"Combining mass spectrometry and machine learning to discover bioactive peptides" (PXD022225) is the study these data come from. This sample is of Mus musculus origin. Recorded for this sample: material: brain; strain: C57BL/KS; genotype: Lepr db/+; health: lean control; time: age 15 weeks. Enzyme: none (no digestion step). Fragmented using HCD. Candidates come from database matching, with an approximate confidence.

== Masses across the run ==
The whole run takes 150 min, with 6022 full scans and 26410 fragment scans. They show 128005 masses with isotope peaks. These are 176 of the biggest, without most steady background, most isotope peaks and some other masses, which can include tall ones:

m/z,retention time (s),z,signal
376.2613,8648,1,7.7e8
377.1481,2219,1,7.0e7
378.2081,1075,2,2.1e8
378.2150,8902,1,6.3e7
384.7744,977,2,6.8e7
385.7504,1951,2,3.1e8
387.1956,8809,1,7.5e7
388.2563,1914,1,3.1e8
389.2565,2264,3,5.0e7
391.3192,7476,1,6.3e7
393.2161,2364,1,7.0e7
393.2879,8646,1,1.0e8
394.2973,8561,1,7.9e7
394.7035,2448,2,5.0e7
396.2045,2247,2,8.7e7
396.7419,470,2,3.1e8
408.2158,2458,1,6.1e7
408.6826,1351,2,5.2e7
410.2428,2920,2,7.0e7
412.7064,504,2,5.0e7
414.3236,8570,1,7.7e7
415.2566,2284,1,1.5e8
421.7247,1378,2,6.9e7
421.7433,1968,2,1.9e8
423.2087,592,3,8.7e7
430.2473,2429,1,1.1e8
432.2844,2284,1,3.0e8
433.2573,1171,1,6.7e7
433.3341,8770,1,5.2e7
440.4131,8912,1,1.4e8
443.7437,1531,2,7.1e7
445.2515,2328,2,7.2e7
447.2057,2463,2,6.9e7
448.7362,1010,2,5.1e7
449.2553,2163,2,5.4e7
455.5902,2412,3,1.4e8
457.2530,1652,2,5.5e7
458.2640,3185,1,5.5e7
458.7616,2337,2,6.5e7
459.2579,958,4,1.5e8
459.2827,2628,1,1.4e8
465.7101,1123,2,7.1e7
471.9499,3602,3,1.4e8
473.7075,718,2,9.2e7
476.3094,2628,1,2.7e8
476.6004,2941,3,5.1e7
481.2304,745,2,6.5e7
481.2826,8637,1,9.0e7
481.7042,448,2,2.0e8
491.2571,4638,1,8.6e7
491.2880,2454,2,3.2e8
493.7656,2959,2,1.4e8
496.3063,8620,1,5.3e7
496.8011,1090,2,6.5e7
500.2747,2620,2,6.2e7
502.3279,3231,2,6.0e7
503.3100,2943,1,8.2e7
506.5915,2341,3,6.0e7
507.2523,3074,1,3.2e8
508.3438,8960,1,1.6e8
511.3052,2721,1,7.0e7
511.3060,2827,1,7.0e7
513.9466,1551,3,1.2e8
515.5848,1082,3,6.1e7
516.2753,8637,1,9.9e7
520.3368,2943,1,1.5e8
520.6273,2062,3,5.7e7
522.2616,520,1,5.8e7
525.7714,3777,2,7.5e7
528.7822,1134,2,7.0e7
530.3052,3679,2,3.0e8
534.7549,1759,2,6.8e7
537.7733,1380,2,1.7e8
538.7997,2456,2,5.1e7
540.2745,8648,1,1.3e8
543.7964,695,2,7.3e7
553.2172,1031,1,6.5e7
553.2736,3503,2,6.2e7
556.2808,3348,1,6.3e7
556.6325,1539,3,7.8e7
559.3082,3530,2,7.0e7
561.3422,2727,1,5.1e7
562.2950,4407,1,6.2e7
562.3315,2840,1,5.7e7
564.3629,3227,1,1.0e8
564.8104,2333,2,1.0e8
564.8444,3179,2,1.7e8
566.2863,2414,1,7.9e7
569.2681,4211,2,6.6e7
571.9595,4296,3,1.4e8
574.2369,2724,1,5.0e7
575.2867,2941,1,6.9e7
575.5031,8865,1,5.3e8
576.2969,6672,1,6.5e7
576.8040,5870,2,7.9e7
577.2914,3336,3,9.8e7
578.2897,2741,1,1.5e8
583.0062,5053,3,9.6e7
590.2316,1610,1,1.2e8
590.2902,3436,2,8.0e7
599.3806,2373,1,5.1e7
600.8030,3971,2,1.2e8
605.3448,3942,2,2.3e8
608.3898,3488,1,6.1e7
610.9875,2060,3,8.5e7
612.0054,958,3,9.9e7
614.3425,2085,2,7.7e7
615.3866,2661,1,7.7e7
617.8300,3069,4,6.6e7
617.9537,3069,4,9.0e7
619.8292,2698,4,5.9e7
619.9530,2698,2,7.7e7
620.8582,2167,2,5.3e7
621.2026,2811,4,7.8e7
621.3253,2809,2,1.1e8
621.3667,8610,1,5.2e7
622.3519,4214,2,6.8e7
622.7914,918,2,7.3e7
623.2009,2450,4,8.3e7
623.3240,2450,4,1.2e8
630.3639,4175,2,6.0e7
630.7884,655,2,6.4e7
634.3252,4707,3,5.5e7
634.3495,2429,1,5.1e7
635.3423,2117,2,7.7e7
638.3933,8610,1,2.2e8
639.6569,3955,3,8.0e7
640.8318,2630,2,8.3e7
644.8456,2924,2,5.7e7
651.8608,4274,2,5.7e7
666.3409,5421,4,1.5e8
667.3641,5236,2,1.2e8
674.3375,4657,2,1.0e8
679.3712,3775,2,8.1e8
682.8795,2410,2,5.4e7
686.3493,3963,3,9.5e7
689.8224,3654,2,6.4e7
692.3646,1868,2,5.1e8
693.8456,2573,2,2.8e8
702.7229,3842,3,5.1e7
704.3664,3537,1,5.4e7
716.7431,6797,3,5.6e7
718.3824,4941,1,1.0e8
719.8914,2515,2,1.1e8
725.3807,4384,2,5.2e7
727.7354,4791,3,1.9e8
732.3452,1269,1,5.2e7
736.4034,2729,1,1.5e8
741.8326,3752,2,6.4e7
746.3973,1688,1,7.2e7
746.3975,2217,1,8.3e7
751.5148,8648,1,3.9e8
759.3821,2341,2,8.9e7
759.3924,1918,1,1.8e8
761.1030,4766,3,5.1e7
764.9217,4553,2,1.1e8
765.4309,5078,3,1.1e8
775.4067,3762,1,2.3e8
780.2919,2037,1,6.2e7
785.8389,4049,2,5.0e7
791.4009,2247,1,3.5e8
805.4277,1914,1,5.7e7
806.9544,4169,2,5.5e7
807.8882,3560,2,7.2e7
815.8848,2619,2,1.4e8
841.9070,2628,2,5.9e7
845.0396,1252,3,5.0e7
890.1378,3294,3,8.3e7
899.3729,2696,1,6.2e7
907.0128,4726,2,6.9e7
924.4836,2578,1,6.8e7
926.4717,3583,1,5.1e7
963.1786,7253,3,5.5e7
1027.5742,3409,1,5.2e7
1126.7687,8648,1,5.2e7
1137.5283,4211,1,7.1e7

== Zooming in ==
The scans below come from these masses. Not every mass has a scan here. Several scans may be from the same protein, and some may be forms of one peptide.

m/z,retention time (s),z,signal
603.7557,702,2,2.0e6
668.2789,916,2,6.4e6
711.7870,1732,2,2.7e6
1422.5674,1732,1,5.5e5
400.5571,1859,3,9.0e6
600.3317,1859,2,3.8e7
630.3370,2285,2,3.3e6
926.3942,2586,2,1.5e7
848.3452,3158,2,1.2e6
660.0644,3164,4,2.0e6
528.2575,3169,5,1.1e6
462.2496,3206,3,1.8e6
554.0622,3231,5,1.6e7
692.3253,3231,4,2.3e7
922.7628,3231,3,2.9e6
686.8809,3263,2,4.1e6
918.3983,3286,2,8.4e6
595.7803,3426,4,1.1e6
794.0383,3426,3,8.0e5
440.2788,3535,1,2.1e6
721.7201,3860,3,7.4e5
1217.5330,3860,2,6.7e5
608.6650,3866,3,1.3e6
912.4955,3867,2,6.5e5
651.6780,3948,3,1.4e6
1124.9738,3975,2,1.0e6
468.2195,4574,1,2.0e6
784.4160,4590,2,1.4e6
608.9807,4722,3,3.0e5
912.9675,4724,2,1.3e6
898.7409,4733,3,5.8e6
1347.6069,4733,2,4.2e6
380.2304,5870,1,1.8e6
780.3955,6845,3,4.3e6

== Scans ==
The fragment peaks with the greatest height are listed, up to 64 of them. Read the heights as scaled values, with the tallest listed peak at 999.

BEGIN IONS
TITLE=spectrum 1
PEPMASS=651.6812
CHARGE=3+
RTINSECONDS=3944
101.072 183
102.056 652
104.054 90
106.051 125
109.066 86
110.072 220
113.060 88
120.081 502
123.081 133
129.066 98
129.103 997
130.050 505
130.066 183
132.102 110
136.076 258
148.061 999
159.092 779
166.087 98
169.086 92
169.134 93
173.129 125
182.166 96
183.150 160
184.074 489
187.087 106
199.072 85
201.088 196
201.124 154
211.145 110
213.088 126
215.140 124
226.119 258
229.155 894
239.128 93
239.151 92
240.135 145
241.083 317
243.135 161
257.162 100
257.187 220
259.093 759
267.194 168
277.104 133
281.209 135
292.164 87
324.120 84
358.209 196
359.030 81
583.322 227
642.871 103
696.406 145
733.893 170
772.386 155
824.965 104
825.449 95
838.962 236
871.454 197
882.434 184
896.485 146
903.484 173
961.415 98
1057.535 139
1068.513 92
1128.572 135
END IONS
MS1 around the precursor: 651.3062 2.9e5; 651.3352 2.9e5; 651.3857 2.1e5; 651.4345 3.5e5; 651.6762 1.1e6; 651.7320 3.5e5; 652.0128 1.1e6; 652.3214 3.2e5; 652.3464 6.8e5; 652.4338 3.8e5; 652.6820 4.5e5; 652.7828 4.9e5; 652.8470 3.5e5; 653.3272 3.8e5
Candidate peptides:
  KQTPQLEAWVREPLEE	confident
Fragment annotation:
101.072,immonium Q
102.056,immonium E
130.050,y1-H2O
148.061,y1
159.092,immonium W
239.151,b2-H2O
240.135,b2-NH3
257.162,b2
259.093,y2-H2O
277.104,y2
292.164,b5^2
358.209,b3
583.322,b5
696.406,b6
733.893,b12^2
772.386,y6
825.449,b7
838.962,b14^2
871.454,y7
896.485,b8
903.484,b15^2
1057.535,y8
1128.572,y9

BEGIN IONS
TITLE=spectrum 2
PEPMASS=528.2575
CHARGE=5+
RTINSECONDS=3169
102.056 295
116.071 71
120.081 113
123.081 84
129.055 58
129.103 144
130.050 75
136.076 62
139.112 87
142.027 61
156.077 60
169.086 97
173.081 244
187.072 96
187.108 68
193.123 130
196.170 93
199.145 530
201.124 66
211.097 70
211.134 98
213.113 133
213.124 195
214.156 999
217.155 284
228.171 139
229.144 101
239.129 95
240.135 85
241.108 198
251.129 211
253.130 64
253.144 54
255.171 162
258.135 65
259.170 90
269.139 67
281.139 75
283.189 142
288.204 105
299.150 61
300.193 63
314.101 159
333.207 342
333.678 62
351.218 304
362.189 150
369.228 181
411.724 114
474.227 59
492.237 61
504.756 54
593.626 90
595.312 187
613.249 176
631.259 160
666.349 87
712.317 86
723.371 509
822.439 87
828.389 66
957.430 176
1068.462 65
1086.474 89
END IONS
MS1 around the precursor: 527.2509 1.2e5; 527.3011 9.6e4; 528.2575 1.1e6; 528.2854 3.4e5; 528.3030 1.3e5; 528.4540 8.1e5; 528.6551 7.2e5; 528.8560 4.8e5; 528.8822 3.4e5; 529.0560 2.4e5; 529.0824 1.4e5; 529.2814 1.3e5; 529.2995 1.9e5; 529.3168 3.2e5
Candidate peptides:
  EKEEDVEAEERGDLGEVGAWRPH	probable
Fragment annotation:
102.056,a1
156.077,y1
240.135,b2-H2O
253.130,y2
333.678,y5^2
362.189,y6^2
411.724,y7^2
504.756,y9^2
593.626,y16^3
595.312,y4
613.249,b5-H2O
631.259,b5
666.349,y5
712.317,b6-H2O
723.371,y6
822.439,y7

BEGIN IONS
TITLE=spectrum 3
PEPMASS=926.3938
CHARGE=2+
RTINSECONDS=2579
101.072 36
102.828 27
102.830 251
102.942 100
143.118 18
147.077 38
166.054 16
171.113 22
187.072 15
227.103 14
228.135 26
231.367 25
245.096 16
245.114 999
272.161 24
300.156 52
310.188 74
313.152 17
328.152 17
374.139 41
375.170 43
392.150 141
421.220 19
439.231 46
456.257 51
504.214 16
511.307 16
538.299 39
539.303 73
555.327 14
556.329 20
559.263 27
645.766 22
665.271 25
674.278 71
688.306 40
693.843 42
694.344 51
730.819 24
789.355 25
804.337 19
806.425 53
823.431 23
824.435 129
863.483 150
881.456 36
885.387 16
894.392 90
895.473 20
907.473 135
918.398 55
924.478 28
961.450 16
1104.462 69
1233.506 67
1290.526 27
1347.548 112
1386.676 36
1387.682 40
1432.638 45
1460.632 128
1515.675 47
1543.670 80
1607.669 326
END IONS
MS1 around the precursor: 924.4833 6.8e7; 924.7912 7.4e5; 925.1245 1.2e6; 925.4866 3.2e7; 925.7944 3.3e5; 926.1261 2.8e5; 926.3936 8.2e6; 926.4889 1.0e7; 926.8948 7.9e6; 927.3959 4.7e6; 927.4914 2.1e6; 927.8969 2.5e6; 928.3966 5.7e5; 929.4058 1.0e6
Candidate peptides:
  RSWEETEGEEGGLM(+15.99)PE	confident
Fragment annotation:
143.118,GL-CO internal
171.113,GL internal
187.072,EG internal
227.103,y2-H2O
228.135,GGL internal
245.096,M(+15.99)P internal
245.114,y2
328.152,y3-CH4SO
374.139,y3-H2O
375.170,GGLM(+15.99) internal
392.150,y3
559.263,b4
645.766,b11^2
665.271,b12-H2O^2
674.278,b12^2
688.306,b5
730.819,b13^2
789.355,b6
804.337,b14^2
894.392,precursor-CH4SO^2
918.398,b7
1104.462,b9
1233.506,b10
1290.526,b11
1347.548,b12
1432.638,a13
1460.632,b13
1543.670,b14-CH4SO
1607.669,b14

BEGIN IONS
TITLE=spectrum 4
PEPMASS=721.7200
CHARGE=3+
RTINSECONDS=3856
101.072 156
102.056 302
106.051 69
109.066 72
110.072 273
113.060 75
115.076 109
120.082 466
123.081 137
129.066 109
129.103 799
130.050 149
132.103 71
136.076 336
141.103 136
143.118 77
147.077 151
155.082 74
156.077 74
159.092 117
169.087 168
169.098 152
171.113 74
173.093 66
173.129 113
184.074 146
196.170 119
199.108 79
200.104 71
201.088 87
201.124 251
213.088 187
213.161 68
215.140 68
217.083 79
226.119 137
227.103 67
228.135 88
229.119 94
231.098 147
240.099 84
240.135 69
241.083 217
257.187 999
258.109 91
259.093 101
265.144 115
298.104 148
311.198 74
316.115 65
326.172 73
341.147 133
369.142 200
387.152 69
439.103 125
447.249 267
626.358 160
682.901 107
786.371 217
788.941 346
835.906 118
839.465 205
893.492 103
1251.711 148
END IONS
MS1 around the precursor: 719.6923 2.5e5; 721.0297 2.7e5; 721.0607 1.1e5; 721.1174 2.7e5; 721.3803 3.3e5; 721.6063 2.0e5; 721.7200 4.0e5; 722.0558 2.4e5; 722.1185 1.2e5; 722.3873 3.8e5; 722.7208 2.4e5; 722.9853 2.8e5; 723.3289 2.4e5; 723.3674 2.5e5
Candidate peptides:
  EEGAVTPDLPGLEKVQVRPE	probable
Fragment annotation:
101.072,immonium Q
102.056,a1
130.050,y1-H2O
227.103,y2-H2O
228.135,GAV internal
231.098,a2
240.099,EGA-H2O internal
241.083,b2-H2O
258.109,EGA internal
259.093,b2
298.104,b3-H2O
316.115,b3
326.172,PDL internal
369.142,b4-H2O
387.152,b4
626.358,y11^2
682.901,y12^2
788.941,y14^2
839.465,y15^2
1251.711,y11

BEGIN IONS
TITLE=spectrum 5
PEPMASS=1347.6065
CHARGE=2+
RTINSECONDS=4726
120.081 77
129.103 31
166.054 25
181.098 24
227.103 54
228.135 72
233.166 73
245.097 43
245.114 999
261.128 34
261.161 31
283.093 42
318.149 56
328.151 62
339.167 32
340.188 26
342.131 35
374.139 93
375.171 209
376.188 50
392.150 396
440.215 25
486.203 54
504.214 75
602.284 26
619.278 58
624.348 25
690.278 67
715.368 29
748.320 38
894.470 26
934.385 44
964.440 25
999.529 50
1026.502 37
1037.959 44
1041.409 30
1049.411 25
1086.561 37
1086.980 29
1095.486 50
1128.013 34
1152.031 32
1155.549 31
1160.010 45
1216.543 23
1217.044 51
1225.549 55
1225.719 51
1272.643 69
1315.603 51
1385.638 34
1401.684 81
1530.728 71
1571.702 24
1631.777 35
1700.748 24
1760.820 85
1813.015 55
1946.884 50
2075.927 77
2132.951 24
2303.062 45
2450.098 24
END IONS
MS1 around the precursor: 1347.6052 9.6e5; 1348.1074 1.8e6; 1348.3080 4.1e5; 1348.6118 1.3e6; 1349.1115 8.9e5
Relative to scan 3, the neutral mass is about 842.43 Da heavier. The peaks in common include scan 3's y2 and y3. Moved by the same mass: that scan's b4 to 1401.684 (b11 here), b5 to 1530.728 (b12 here), b6 to 1631.777 (b13 here), b7 to 1760.820 (b14 here), b9 to 1946.884 (b16 here).
Candidate peptides:
  FIDPELQRSWEETEGEEGGLM(+15.99)PE	confident
Fragment annotation:
120.081,immonium F
227.103,y2-H2O
228.135,GGL internal
233.166,a2
245.097,M(+15.99)P internal
245.114,y2
261.128,LM(+15.99) internal
261.161,b2
318.149,GLM(+15.99) internal
328.151,y3-CH4SO
340.188,PEL internal
342.131,DPE internal
374.139,y3-H2O
375.171,GGLM(+15.99) internal
376.188,b3
392.150,y3
602.284,b5
619.278,y6
624.348,PELQR internal
715.368,b6
748.320,y7
934.385,y9
999.529,b8
1037.959,y18-H2O^2
1086.561,b9
1086.980,b19-NH3^2
1095.486,b19^2
1128.013,y20-CH4SO^2
1152.031,b20^2
1160.010,y20^2
1216.543,b21-H2O^2
1217.044,b21-NH3^2
1225.549,b21^2
1272.643,b10
1315.603,precursor-CH4SO^2
1401.684,b11
1530.728,b12
1631.777,b13
1760.820,b14
1946.884,b16
2075.927,b17
2132.951,b18
2303.062,b20
2450.098,b21

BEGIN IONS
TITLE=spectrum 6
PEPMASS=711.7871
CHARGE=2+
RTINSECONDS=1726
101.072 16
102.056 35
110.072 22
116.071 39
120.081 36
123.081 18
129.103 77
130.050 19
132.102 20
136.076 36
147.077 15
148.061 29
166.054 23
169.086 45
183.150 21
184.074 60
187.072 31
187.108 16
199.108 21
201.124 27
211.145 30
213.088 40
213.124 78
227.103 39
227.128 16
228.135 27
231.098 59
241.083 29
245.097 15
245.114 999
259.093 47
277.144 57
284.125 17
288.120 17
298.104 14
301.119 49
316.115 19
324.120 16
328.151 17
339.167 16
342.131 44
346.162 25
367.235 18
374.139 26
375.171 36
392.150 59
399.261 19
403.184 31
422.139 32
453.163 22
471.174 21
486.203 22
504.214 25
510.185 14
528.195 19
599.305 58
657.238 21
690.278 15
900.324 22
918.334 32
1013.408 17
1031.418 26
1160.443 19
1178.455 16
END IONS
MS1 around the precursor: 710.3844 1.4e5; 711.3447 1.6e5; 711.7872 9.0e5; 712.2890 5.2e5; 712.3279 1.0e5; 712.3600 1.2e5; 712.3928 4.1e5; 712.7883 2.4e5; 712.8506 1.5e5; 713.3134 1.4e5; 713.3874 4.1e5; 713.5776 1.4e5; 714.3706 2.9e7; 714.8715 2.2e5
Relative to scan 3, the neutral mass is about 429.21 Da lighter. Shared peaks include that scan's y2 and y3. Shifted by that mass: scan 3's b5 to 259.093 (b2 here), b12 to 918.334 (b9 here), b13 to 1031.418 (b10 here), b14 to 1178.455 (b11 here).
Candidate peptides:
  EETEGEEGGLM(+15.99)PE	probable
Fragment annotation:
102.056,a1
130.050,y1-H2O
148.061,y1
187.072,EG internal
227.103,y2-H2O
228.135,GGL internal
231.098,a2
241.083,b2-H2O
245.097,M(+15.99)P internal
245.114,y2
259.093,b2
288.120,TEG internal
298.104,EGE-H2O internal
316.115,EGE internal
328.151,y3-CH4SO
342.131,b3-H2O
374.139,y3-H2O
375.171,GGLM(+15.99) internal
392.150,y3
471.174,b4-H2O
528.195,b5-H2O
657.238,b6-H2O
900.324,b9-H2O
918.334,b9
1013.408,b10-H2O
1031.418,b10
1160.443,b11-H2O
1178.455,b11

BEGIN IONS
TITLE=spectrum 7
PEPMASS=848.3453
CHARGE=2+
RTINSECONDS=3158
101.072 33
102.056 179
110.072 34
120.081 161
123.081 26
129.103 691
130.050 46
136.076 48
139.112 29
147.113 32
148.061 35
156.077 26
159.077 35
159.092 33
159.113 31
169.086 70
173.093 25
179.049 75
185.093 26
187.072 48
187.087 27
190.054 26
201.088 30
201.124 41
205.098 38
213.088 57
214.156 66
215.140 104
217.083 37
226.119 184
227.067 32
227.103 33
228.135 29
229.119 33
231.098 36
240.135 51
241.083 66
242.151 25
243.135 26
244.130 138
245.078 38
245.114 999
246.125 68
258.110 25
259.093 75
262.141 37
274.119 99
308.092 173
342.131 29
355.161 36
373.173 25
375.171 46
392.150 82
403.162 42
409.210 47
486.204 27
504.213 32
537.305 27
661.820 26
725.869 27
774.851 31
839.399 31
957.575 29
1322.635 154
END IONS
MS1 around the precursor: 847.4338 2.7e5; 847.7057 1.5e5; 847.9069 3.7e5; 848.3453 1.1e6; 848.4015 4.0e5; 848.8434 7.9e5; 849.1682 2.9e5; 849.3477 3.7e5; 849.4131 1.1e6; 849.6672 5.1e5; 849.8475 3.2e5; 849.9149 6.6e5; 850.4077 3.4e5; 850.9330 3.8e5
Compared with scan 3, this peptide measures about 156.10 Da lighter. Shared peaks include scan 3's y2 and y3. Moved by the same mass: scan 3's b4 to 403.162 (b3 here).
Candidate peptides:
  SWEETEGEEGGLM(+15.99)PE	probable
Fragment annotation:
102.056,immonium E
130.050,y1-H2O
148.061,y1
159.092,immonium W
227.103,y2-H2O
228.135,GGL internal
245.114,y2
246.125,a2
274.119,b2
375.171,a3
392.150,y3
403.162,b3

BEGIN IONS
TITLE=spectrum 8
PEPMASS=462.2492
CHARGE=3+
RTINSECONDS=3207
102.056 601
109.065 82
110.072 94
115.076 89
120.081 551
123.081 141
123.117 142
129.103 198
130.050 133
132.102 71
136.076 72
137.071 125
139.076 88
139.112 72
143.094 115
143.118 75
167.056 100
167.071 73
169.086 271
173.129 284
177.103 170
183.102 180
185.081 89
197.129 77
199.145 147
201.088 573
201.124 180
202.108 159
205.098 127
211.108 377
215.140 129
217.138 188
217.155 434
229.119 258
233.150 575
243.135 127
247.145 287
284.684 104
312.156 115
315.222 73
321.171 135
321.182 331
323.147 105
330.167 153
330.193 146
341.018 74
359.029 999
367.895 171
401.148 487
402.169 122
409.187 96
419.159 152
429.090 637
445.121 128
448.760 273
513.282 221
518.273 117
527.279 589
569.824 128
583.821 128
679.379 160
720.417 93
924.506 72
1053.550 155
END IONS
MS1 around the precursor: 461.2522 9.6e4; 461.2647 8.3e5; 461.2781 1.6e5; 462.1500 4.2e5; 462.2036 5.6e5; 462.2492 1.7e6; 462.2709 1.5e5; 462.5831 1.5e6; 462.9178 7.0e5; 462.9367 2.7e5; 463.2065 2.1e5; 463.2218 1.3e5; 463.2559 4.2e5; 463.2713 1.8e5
Candidate peptides:
  AGGHKVGLGFELEA	probable
Fragment annotation:
102.056,immonium E
110.072,immonium H
120.081,immonium F
201.088,y2-H2O
323.147,b4
518.273,b11-H2O^2
527.279,b11^2
583.821,b12^2
720.417,b8
924.506,b10
1053.550,b11

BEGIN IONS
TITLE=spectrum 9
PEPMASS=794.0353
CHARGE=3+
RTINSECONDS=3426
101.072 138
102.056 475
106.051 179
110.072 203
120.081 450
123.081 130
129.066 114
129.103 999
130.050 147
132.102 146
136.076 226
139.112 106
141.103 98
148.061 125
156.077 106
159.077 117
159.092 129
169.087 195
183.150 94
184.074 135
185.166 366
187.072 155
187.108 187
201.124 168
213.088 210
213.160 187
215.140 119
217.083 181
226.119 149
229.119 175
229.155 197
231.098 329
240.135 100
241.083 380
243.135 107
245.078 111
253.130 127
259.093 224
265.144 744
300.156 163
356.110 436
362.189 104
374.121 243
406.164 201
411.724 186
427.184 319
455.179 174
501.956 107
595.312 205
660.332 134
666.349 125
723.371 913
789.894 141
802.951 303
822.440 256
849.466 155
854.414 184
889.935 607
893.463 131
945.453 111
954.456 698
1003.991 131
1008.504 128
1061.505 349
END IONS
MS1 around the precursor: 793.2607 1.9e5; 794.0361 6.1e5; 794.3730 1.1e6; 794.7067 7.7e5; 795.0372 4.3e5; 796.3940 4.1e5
Against scan 2, the neutral mass is about 257.17 Da lighter. The peaks in common include scan 2's y1, y2, y4, y5, y6, y6^2, y7 and y7^2.
Candidate peptides:
  EEDVEAEERGDLGEVGAWRPH	confident
Fragment annotation:
101.072,GA-CO internal
102.056,a1
110.072,immonium H
129.066,GA internal
156.077,y1
159.077,GE-CO internal
159.092,immonium W
187.072,GE internal
201.124,VE-CO internal
217.083,ED-CO internal
229.119,VE internal
231.098,a2
241.083,b2-H2O
245.078,ED internal
253.130,y2
259.093,b2
300.156,VEA internal
356.110,b3-H2O
362.189,y6^2
374.121,b3
411.724,y7^2
455.179,b4-H2O
595.312,y4
666.349,y5
723.371,y6
789.894,y14^2
822.440,y7
854.414,y15^2
889.935,y16^2
945.453,y17-H2O^2
954.456,y17^2
1003.991,y18^2
1008.504,y9
1061.505,y19^2

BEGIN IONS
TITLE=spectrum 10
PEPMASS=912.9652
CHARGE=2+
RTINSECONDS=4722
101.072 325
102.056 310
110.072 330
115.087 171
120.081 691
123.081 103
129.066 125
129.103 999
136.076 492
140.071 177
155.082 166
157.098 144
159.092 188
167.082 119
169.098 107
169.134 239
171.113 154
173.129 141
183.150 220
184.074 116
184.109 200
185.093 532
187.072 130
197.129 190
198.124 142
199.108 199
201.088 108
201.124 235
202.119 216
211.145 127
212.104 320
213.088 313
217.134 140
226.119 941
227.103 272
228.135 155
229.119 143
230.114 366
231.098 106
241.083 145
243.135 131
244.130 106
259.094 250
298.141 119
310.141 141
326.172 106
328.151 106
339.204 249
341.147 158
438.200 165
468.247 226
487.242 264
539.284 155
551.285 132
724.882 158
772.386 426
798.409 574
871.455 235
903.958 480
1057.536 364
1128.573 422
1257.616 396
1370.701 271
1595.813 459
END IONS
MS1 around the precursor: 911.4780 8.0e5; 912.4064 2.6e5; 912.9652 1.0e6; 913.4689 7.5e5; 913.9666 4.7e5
Against scan 1, this peptide measures about 128.11 Da lighter. Recurring here: scan 1's y6, y7, y8 and y9.
Candidate peptides:
  QTPQLEAWVREPLEE	confident
Fragment annotation:
101.072,a1
102.056,immonium E
159.092,immonium W
202.119,a2
212.104,b2-H2O
213.088,b2-NH3
230.114,b2
259.094,y2-H2O
310.141,b3-NH3
339.204,PQL internal
438.200,b4-NH3
468.247,PQLE internal
487.242,y4
539.284,PQLEA internal
551.285,b5-NH3
772.386,y6
798.409,y13^2
871.455,y7
903.958,precursor-H2O^2
1057.536,y8
1128.573,y9
1257.616,y10
1370.701,y11
1595.813,y13

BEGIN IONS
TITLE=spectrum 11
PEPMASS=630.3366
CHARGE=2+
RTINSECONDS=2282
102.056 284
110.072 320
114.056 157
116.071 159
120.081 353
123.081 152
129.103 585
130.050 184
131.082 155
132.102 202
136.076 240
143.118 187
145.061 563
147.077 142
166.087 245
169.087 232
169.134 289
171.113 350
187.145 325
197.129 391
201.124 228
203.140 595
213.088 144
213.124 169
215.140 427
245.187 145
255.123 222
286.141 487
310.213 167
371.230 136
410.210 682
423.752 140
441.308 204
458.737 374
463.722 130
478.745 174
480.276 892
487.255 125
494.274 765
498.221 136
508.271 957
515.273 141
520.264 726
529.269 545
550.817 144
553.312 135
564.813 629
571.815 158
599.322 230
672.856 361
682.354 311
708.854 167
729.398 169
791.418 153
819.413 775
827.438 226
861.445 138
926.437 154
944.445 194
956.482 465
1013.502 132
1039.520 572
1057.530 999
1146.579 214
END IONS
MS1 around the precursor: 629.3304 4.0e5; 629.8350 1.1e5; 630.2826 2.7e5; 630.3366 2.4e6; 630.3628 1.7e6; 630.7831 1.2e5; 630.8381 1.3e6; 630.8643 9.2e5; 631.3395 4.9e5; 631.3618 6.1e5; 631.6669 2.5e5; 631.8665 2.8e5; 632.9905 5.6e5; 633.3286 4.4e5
Candidate peptides:
  LGDLSRGQETLA	confident
Fragment annotation:
102.056,immonium E
143.118,a2
171.113,b2
203.140,y2
286.141,b3
478.745,b9^2
520.264,b10-H2O^2
529.269,b10^2
682.354,b7-NH3
827.438,b8
861.445,y8
956.482,b9
1039.520,b10-H2O
1057.530,b10
1146.579,y11

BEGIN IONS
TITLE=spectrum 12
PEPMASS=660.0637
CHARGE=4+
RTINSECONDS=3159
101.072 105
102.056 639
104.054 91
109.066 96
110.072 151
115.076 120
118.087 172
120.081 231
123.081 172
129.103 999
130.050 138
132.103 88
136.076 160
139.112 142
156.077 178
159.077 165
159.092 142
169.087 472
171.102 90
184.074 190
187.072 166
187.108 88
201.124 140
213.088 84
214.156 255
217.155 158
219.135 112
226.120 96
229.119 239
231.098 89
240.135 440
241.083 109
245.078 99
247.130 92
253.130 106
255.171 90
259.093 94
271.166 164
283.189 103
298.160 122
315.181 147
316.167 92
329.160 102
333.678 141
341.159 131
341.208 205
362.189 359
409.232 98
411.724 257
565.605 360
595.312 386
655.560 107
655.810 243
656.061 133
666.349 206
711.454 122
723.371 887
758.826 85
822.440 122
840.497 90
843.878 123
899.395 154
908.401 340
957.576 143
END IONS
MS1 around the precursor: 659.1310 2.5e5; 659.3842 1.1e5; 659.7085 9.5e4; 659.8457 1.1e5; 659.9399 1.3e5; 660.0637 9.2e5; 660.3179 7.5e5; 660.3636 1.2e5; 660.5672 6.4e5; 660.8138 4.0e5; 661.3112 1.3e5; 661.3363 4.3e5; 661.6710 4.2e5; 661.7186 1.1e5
Same neutral mass as scan 2, in a different charge state and at about the same time. The peaks in common include scan 2's y2, y4, y5, y5^2, y6, y6^2, y7 and y7^2.
Candidate peptides:
  EKEEDVEAEERGDLGEVGAWRPH	probable
Fragment annotation:
102.056,a1
110.072,immonium H
156.077,y1
159.077,GE-CO internal
159.092,immonium W
187.072,GE internal
201.124,VE-CO internal
229.119,VE internal
231.098,EE-CO internal
240.135,b2-H2O
241.083,EE-H2O internal
245.078,ED internal
253.130,y2
259.093,EE internal
298.160,y4^2
329.160,RGD internal
333.678,y5^2
362.189,y6^2
409.232,y3
411.724,y7^2
595.312,y4
655.560,precursor-H2O^4
655.810,precursor-NH3^4
656.061,precursor-NH3^4+i
666.349,y5
723.371,y6
758.826,b13^2
822.440,y7
843.878,b15^2
899.395,b16-H2O^2
908.401,b16^2

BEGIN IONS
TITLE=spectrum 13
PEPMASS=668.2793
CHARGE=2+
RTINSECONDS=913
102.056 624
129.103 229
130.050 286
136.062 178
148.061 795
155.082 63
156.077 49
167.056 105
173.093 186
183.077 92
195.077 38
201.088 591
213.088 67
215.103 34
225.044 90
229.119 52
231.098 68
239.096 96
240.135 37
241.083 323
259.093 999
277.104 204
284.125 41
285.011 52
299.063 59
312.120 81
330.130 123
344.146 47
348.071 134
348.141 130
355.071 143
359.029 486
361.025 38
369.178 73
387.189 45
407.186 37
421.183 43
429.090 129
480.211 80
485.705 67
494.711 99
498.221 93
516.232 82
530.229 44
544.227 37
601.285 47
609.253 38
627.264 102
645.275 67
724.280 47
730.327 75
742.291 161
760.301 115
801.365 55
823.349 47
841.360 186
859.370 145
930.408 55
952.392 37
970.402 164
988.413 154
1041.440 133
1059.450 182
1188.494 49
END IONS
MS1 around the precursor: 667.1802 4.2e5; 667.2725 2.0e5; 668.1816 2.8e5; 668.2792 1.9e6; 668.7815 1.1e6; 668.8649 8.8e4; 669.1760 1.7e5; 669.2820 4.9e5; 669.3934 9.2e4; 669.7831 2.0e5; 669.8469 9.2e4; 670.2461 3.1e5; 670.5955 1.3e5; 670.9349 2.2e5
Candidate peptides:
  EEKEEDVEAEE	confident
Fragment annotation:
102.056,a1
130.050,y1-H2O
148.061,y1
173.093,EA-CO internal
183.077,EA-H2O internal
201.088,EA internal
215.103,DV internal
229.119,VE internal
231.098,a2
241.083,b2-H2O
259.093,b2
277.104,y2
330.130,y3-H2O
344.146,EDV internal
348.141,y3
369.178,b3-H2O
387.189,b3
421.183,b7-H2O^2
485.705,b8-H2O^2
494.711,b8^2
498.221,b4-H2O
516.232,b4
530.229,b9^2
627.264,b5-H2O
645.275,b5
742.291,b6-H2O
760.301,b6
841.360,b7-H2O
859.370,b7
970.402,b8-H2O
988.413,b8
1041.440,b9-H2O
1059.450,b9
1188.494,b10

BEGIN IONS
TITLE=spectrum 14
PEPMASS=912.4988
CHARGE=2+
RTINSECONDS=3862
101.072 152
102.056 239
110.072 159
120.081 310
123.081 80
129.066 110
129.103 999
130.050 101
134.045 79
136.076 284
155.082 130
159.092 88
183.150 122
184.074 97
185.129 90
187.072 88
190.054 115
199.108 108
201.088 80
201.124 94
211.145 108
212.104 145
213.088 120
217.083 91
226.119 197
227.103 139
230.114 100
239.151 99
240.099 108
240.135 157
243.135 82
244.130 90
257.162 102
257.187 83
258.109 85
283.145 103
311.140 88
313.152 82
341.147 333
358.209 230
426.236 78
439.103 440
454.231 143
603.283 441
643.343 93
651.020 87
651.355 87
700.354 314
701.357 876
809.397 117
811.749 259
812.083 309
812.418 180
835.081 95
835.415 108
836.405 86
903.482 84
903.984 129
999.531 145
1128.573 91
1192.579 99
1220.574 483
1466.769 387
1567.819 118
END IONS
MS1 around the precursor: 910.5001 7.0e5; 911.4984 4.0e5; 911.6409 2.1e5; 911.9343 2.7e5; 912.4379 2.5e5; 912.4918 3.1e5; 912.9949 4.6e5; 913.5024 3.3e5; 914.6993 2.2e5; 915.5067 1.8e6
Compared with scan 1, the neutral mass is about 129.04 Da lighter. The peaks in common include scan 1's b2 and b3. Shifted by that mass: that scan's y6 to 643.343 (y5 here), y9 to 999.531 (y8 here).
Candidate peptides:
  KQTPQLEAWVREPLE	probable
Fragment annotation:
101.072,immonium Q
102.056,immonium E
130.050,y1-H2O
159.092,immonium W
239.151,b2-H2O
240.135,b2-NH3
243.135,y2-H2O
257.162,b2
358.209,b3
643.343,y5
903.482,precursor-H2O^2
903.984,precursor-NH3^2
999.531,y8
1128.573,y9
1466.769,b12
1567.819,y13

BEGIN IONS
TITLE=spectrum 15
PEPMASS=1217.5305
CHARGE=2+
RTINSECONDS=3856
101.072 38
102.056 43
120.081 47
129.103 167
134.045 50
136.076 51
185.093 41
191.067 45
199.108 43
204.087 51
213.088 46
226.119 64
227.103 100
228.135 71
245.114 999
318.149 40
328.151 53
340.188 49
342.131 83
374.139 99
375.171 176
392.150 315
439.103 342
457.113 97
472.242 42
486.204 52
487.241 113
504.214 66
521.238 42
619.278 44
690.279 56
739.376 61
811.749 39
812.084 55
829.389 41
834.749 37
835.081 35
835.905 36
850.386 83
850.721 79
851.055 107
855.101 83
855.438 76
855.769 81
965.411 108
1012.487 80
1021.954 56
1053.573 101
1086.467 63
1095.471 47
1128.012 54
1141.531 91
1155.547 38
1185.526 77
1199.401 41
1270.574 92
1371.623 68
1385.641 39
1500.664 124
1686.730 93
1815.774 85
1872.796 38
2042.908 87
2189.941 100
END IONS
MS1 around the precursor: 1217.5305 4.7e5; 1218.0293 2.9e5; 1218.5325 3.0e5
Relative to scan 5, this peptide measures about 260.15 Da lighter. Recurring here: scan 5's y2, y3 and y6. Moved by the same mass: scan 5's b5 to 342.131 (b3 here), b8 to 739.376 (b6 here), b10 to 1012.487 (b8 here), b11 to 1141.531 (b9 here), b12 to 1270.574 (b10 here).
Candidate peptides:
  DPELQRSWEETEGEEGGLM(+15.99)PE	confident
Fragment annotation:
101.072,immonium Q
102.056,immonium E
185.093,a2
213.088,b2
227.103,y2-H2O
228.135,GGL internal
245.114,y2
318.149,GLM(+15.99) internal
328.151,y3-CH4SO
340.188,PEL internal
342.131,b3
374.139,y3-H2O
375.171,GGLM(+15.99) internal
392.150,y3
619.278,y6
739.376,b6
965.411,b17^2
1012.487,b8
1021.954,b18^2
1086.467,b19-H2O^2
1095.471,b19^2
1141.531,b9
1185.526,precursor-CH4SO^2
1270.574,b10
1371.623,b11
1500.664,b12
1686.730,b14
1815.774,b15
1872.796,b16
2042.908,b18
2189.941,b19

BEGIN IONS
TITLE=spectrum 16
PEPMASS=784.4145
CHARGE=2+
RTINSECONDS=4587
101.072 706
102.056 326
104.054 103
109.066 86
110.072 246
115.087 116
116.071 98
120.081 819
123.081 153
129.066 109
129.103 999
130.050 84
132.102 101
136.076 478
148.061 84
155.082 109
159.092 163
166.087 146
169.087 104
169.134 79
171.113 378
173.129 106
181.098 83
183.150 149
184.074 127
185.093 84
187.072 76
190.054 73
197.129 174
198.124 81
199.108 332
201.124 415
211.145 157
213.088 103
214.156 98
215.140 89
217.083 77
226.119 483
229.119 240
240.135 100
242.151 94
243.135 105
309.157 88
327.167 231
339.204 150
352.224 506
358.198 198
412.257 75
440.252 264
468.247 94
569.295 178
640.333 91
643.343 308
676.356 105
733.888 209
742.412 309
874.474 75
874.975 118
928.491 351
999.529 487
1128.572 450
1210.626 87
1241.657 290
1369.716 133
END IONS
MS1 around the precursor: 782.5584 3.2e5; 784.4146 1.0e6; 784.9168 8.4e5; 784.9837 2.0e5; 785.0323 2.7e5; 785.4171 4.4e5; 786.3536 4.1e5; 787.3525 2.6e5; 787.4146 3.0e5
Against scan 14, this peptide measures about 256.17 Da lighter. The peaks in common include that scan's y5, y8 and y9. Shifted by that mass: that scan's b12 to 1210.626 (b10 here).
Candidate peptides:
  TPQLEAWVREPLE	confident
Fragment annotation:
101.072,immonium Q
102.056,immonium E
130.050,y1-H2O
148.061,y1
159.092,immonium W
171.113,a2
181.098,b2-H2O
199.108,b2
243.135,y2-H2O
309.157,b3-H2O
327.167,b3
339.204,PQL internal
358.198,y3
412.257,a4
440.252,b4
468.247,PQLE internal
569.295,b5
640.333,b6
643.343,y5
676.356,y11-H2O^2
733.888,y12^2
742.412,y6
928.491,y7
999.529,y8
1128.572,y9
1210.626,b10
1241.657,y10
1369.716,y11

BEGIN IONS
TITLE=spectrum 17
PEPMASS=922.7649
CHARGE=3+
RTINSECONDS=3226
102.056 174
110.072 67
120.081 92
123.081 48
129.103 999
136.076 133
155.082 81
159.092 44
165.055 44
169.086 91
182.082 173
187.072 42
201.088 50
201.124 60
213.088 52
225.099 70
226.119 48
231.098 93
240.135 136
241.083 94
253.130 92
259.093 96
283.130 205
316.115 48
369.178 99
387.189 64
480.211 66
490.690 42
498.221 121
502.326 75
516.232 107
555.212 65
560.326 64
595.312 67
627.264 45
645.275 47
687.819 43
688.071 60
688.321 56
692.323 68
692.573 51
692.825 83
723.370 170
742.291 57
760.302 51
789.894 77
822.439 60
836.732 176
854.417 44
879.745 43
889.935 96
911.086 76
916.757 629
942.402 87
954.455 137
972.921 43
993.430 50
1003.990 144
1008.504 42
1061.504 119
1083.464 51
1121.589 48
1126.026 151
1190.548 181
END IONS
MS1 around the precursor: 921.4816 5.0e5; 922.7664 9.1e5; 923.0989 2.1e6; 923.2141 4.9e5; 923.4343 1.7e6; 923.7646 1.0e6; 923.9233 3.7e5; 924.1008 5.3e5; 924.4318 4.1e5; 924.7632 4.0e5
Compared with scan 2, this peptide measures about 129.02 Da heavier. Recurring here: scan 2's y2, y4, y6 and y7.
Candidate peptides:
  EEKEEDVEAEERGDLGEVGAWRPH	confident
Fragment annotation:
102.056,a1
110.072,immonium H
159.092,immonium W
187.072,GE internal
201.088,EA internal
231.098,a2
241.083,b2-H2O
253.130,y2
259.093,b2
369.178,b3-H2O
387.189,b3
498.221,b4-H2O
516.232,b4
595.312,y4
627.264,b5-H2O
645.275,b5
723.370,y6
742.291,b6-H2O
760.302,b6
789.894,y14^2
822.439,y7
836.732,y22^3
854.417,y15^2
879.745,y23^3
889.935,y16^2
916.757,precursor-H2O^3
954.455,y17^2
972.921,b17^2
1003.990,y18^2
1008.504,y9
1061.504,y19^2
1121.589,y10
1126.026,y20^2
1190.548,y21^2

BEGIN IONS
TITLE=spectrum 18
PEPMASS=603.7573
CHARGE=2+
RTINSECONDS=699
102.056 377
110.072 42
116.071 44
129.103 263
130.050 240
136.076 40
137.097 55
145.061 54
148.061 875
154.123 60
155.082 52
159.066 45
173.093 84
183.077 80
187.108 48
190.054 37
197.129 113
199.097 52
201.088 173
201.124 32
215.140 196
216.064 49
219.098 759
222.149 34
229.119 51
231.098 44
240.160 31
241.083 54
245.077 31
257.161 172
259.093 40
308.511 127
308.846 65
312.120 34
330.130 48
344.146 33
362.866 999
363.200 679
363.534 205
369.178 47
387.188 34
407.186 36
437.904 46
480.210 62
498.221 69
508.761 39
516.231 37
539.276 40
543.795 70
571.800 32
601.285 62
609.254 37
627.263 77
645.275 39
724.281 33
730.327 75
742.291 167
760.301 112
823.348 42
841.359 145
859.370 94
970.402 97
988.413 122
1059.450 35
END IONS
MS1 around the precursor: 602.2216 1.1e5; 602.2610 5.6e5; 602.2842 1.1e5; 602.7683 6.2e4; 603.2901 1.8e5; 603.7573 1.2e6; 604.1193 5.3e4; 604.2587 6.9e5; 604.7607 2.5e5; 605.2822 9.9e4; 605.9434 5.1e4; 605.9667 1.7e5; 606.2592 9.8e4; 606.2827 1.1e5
Against scan 13, this peptide measures about 129.04 Da lighter. Shared peaks include that scan's b3, b4, b5, b6, b7, b8, b9 and y1. Moved by the same mass: scan 13's y3 to 219.098 (y2 here).
Candidate peptides:
  EEKEEDVEAE	confident
Fragment annotation:
102.056,a1
130.050,y1-H2O
148.061,y1
201.088,y2-H2O
201.124,VE-CO internal
219.098,y2
229.119,VE internal
231.098,a2
241.083,b2-H2O
245.077,ED internal
259.093,b2
330.130,y3-H2O
344.146,EDV internal
369.178,b3-H2O
387.188,b3
498.221,b4-H2O
516.231,b4
627.263,b5-H2O
645.275,b5
742.291,b6-H2O
760.301,b6
841.359,b7-H2O
859.370,b7
970.402,b8-H2O
988.413,b8
1059.450,b9

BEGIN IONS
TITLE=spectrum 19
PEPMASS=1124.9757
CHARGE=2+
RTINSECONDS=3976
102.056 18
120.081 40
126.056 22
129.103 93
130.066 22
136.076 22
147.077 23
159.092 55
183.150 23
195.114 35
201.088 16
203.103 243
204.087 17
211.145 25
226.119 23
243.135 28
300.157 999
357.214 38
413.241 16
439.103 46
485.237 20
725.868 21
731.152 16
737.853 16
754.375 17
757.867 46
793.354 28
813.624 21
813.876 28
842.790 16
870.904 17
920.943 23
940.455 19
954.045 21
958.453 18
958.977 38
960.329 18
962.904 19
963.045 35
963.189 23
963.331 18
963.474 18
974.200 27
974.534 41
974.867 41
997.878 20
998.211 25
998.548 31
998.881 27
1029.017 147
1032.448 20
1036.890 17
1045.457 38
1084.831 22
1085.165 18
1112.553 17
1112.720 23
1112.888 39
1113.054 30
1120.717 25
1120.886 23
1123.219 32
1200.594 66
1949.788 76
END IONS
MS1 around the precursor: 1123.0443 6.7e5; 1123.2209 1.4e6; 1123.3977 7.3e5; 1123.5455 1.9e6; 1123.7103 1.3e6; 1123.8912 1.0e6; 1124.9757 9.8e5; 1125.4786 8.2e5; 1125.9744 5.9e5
Candidate peptides:
  ANQDKDSWSDEGDSDWLPPS	possible
Fragment annotation:
102.056,immonium E
159.092,immonium W
183.150,LP-CO internal
195.114,PP internal
203.103,y2
211.145,LP internal
300.157,y3
413.241,y4
1032.448,b9
1949.788,b17

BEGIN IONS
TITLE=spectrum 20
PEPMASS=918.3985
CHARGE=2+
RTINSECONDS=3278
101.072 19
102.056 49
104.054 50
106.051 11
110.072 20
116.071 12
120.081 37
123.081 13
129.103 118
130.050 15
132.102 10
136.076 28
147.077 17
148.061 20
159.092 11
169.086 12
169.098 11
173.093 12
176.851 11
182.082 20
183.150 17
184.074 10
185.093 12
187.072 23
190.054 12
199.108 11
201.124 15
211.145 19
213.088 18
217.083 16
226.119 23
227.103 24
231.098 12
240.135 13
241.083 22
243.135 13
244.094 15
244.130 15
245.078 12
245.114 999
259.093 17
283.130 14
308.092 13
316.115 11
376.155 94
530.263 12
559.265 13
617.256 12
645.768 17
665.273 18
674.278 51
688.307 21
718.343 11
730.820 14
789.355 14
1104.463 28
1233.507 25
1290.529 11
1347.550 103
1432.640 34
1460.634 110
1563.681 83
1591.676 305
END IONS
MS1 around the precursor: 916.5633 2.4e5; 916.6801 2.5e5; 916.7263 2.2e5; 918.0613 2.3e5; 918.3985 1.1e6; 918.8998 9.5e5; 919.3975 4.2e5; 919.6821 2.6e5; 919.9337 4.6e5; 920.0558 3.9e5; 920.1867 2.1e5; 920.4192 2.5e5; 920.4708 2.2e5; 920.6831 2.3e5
Compared with scan 3, this peptide measures about 15.99 Da lighter. Shared peaks include that scan's b10, b11, b11^2, b12, b12^2, b13, b13^2 and y2. Moved by the same mass: that scan's b14 to 1591.676, y3 to 376.155.
Candidate peptides:
  RSWEETEGEEGGLMPE	confident
Fragment annotation:
102.056,immonium E
104.054,immonium M
130.050,y1-H2O
148.061,y1
159.092,immonium W
187.072,EG internal
213.088,ET-H2O internal
227.103,y2-H2O
231.098,ET internal
241.083,EE-H2O internal
244.094,EGG internal
245.114,y2
259.093,EE internal
316.115,EGE internal
376.155,y3
559.265,b4
617.256,b10^2
645.768,b11^2
665.273,b12-H2O^2
674.278,b12^2
688.307,b5
730.820,b13^2
789.355,b6
1104.463,b9
1233.507,b10
1290.529,b11
1347.550,b12
1432.640,a13
1460.634,b13
1563.681,a14
1591.676,b14

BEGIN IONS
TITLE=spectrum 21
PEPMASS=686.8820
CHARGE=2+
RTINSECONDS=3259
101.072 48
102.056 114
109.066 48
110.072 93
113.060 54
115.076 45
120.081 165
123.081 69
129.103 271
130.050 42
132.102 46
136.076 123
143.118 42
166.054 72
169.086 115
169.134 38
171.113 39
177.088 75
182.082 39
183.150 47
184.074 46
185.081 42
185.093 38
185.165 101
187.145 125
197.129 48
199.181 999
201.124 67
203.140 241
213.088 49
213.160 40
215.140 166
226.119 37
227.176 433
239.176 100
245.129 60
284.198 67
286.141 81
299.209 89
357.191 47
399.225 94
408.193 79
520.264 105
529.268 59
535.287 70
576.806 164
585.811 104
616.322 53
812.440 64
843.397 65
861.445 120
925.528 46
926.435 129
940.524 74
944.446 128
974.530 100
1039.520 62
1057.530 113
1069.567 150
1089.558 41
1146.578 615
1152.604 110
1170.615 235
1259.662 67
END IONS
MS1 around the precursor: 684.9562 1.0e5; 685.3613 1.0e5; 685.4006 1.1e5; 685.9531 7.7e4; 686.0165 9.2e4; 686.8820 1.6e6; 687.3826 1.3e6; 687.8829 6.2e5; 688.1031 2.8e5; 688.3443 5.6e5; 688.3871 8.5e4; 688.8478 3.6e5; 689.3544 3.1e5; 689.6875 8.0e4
Against scan 11, the neutral mass is about 113.09 Da heavier. Shared peaks include scan 11's y2, y8 and y11. Moved by the same mass, divided by the ion's charge: scan 11's b2 to 284.198 (b3 here), b3 to 399.225 (b4 here), b8 to 940.524 (b9 here), b9 to 1069.567 (b10 here), b9^2 to 535.287 (b10^2 here).
Candidate peptides:
  LLGDLSRGQETLA	confident
Fragment annotation:
101.072,immonium Q
102.056,immonium E
143.118,LG-CO internal
171.113,LG internal
187.145,TL-CO internal
197.129,TL-H2O internal
199.181,a2
201.124,LS internal
203.140,y2
215.140,TL internal
227.176,b2
284.198,b3
286.141,LGD internal
399.225,b4
535.287,b10^2
576.806,b11-H2O^2
585.811,b11^2
861.445,y8
940.524,b9
974.530,y9
1069.567,b10
1089.558,y10
1146.578,y11
1152.604,b11-H2O
1170.615,b11
1259.662,y12

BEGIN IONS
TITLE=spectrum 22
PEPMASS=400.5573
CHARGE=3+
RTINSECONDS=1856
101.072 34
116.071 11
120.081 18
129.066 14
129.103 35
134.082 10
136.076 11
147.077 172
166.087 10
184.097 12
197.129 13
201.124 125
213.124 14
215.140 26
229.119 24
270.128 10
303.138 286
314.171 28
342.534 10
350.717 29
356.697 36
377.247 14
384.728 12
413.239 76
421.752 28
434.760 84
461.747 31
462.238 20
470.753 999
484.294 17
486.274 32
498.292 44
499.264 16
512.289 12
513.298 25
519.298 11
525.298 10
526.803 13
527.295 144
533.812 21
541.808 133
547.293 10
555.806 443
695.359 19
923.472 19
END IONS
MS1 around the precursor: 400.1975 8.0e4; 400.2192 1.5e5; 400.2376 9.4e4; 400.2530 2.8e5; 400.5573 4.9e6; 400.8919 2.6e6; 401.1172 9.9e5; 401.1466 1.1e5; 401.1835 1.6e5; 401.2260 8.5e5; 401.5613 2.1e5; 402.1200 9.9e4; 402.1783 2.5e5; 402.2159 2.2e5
Candidate peptides:
  DLQRVRGDLGA	confident
Fragment annotation:
101.072,immonium Q
129.066,y2-H2O
147.077,y2
201.124,a2
229.119,b2
384.728,b6^2
413.239,b7^2
461.747,b8-H2O^2
462.238,b8-NH3^2
470.753,b8^2
486.274,y9^2
527.295,b9^2
533.812,y10-H2O^2
547.293,b10-NH3^2
555.806,b10^2
923.472,b8-NH3

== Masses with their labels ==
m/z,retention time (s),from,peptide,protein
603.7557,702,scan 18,EEKEEDVEAE,Trh
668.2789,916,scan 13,EEKEEDVEAEE,Trh
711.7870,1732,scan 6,EETEGEEGGLM(+15.99)PE,Trh
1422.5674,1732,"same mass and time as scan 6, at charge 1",EETEGEEGGLM(+15.99)PE,Trh
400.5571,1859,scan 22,DLQRVRGDLGA,Trh
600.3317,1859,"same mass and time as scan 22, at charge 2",DLQRVRGDLGA,Trh
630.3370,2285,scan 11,LGDLSRGQETLA,Trh
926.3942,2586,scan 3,RSWEETEGEEGGLM(+15.99)PE,Trh
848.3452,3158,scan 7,SWEETEGEEGGLM(+15.99)PE,Trh
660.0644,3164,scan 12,EKEEDVEAEERGDLGEVGAWRPH,Trh
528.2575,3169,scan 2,EKEEDVEAEERGDLGEVGAWRPH,Trh
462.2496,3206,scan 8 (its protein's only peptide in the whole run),AGGHKVGLGFELEA,Vdac3 (rests on one peptide)
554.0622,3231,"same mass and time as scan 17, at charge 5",EEKEEDVEAEERGDLGEVGAWRPH,Trh
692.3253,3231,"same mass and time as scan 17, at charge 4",EEKEEDVEAEERGDLGEVGAWRPH,Trh
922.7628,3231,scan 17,EEKEEDVEAEERGDLGEVGAWRPH,Trh
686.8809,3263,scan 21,LLGDLSRGQETLA,Trh
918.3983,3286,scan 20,RSWEETEGEEGGLMPE,Trh
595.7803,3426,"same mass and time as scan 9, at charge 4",EEDVEAEERGDLGEVGAWRPH,Trh
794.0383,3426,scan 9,EEDVEAEERGDLGEVGAWRPH,Trh
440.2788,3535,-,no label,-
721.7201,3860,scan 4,EEGAVTPDLPGLEKVQVRPE,Trh
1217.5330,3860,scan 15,DPELQRSWEETEGEEGGLM(+15.99)PE,Trh
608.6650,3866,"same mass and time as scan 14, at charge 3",KQTPQLEAWVREPLE,Trh
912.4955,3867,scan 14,KQTPQLEAWVREPLE,Trh
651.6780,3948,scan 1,KQTPQLEAWVREPLEE,Trh
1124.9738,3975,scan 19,ANQDKDSWSDEGDSDWLPPS (uncertain),"Trh, if the peptide is right"
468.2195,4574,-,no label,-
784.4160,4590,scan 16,TPQLEAWVREPLE,Trh
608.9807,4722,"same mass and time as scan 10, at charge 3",QTPQLEAWVREPLEE,Trh
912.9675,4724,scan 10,QTPQLEAWVREPLEE,Trh
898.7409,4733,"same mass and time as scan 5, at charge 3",FIDPELQRSWEETEGEEGGLM(+15.99)PE,Trh
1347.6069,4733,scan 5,FIDPELQRSWEETEGEEGGLM(+15.99)PE,Trh
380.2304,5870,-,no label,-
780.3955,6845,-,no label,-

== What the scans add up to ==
- Scans 1, 2, 3, 4, 5, 6, 7, 9, 10, 11, 12, 13, 14, 15, 16, 17, 18, 20, 21 and 22: 18 peptides of Pro-thyrotropin-releasing hormone (Trh, Q62361). These scans cover residues 31-50, 57-67, 83-106, 178-200 and 228-256 of its 256 residues. Scan 19 may belong here too.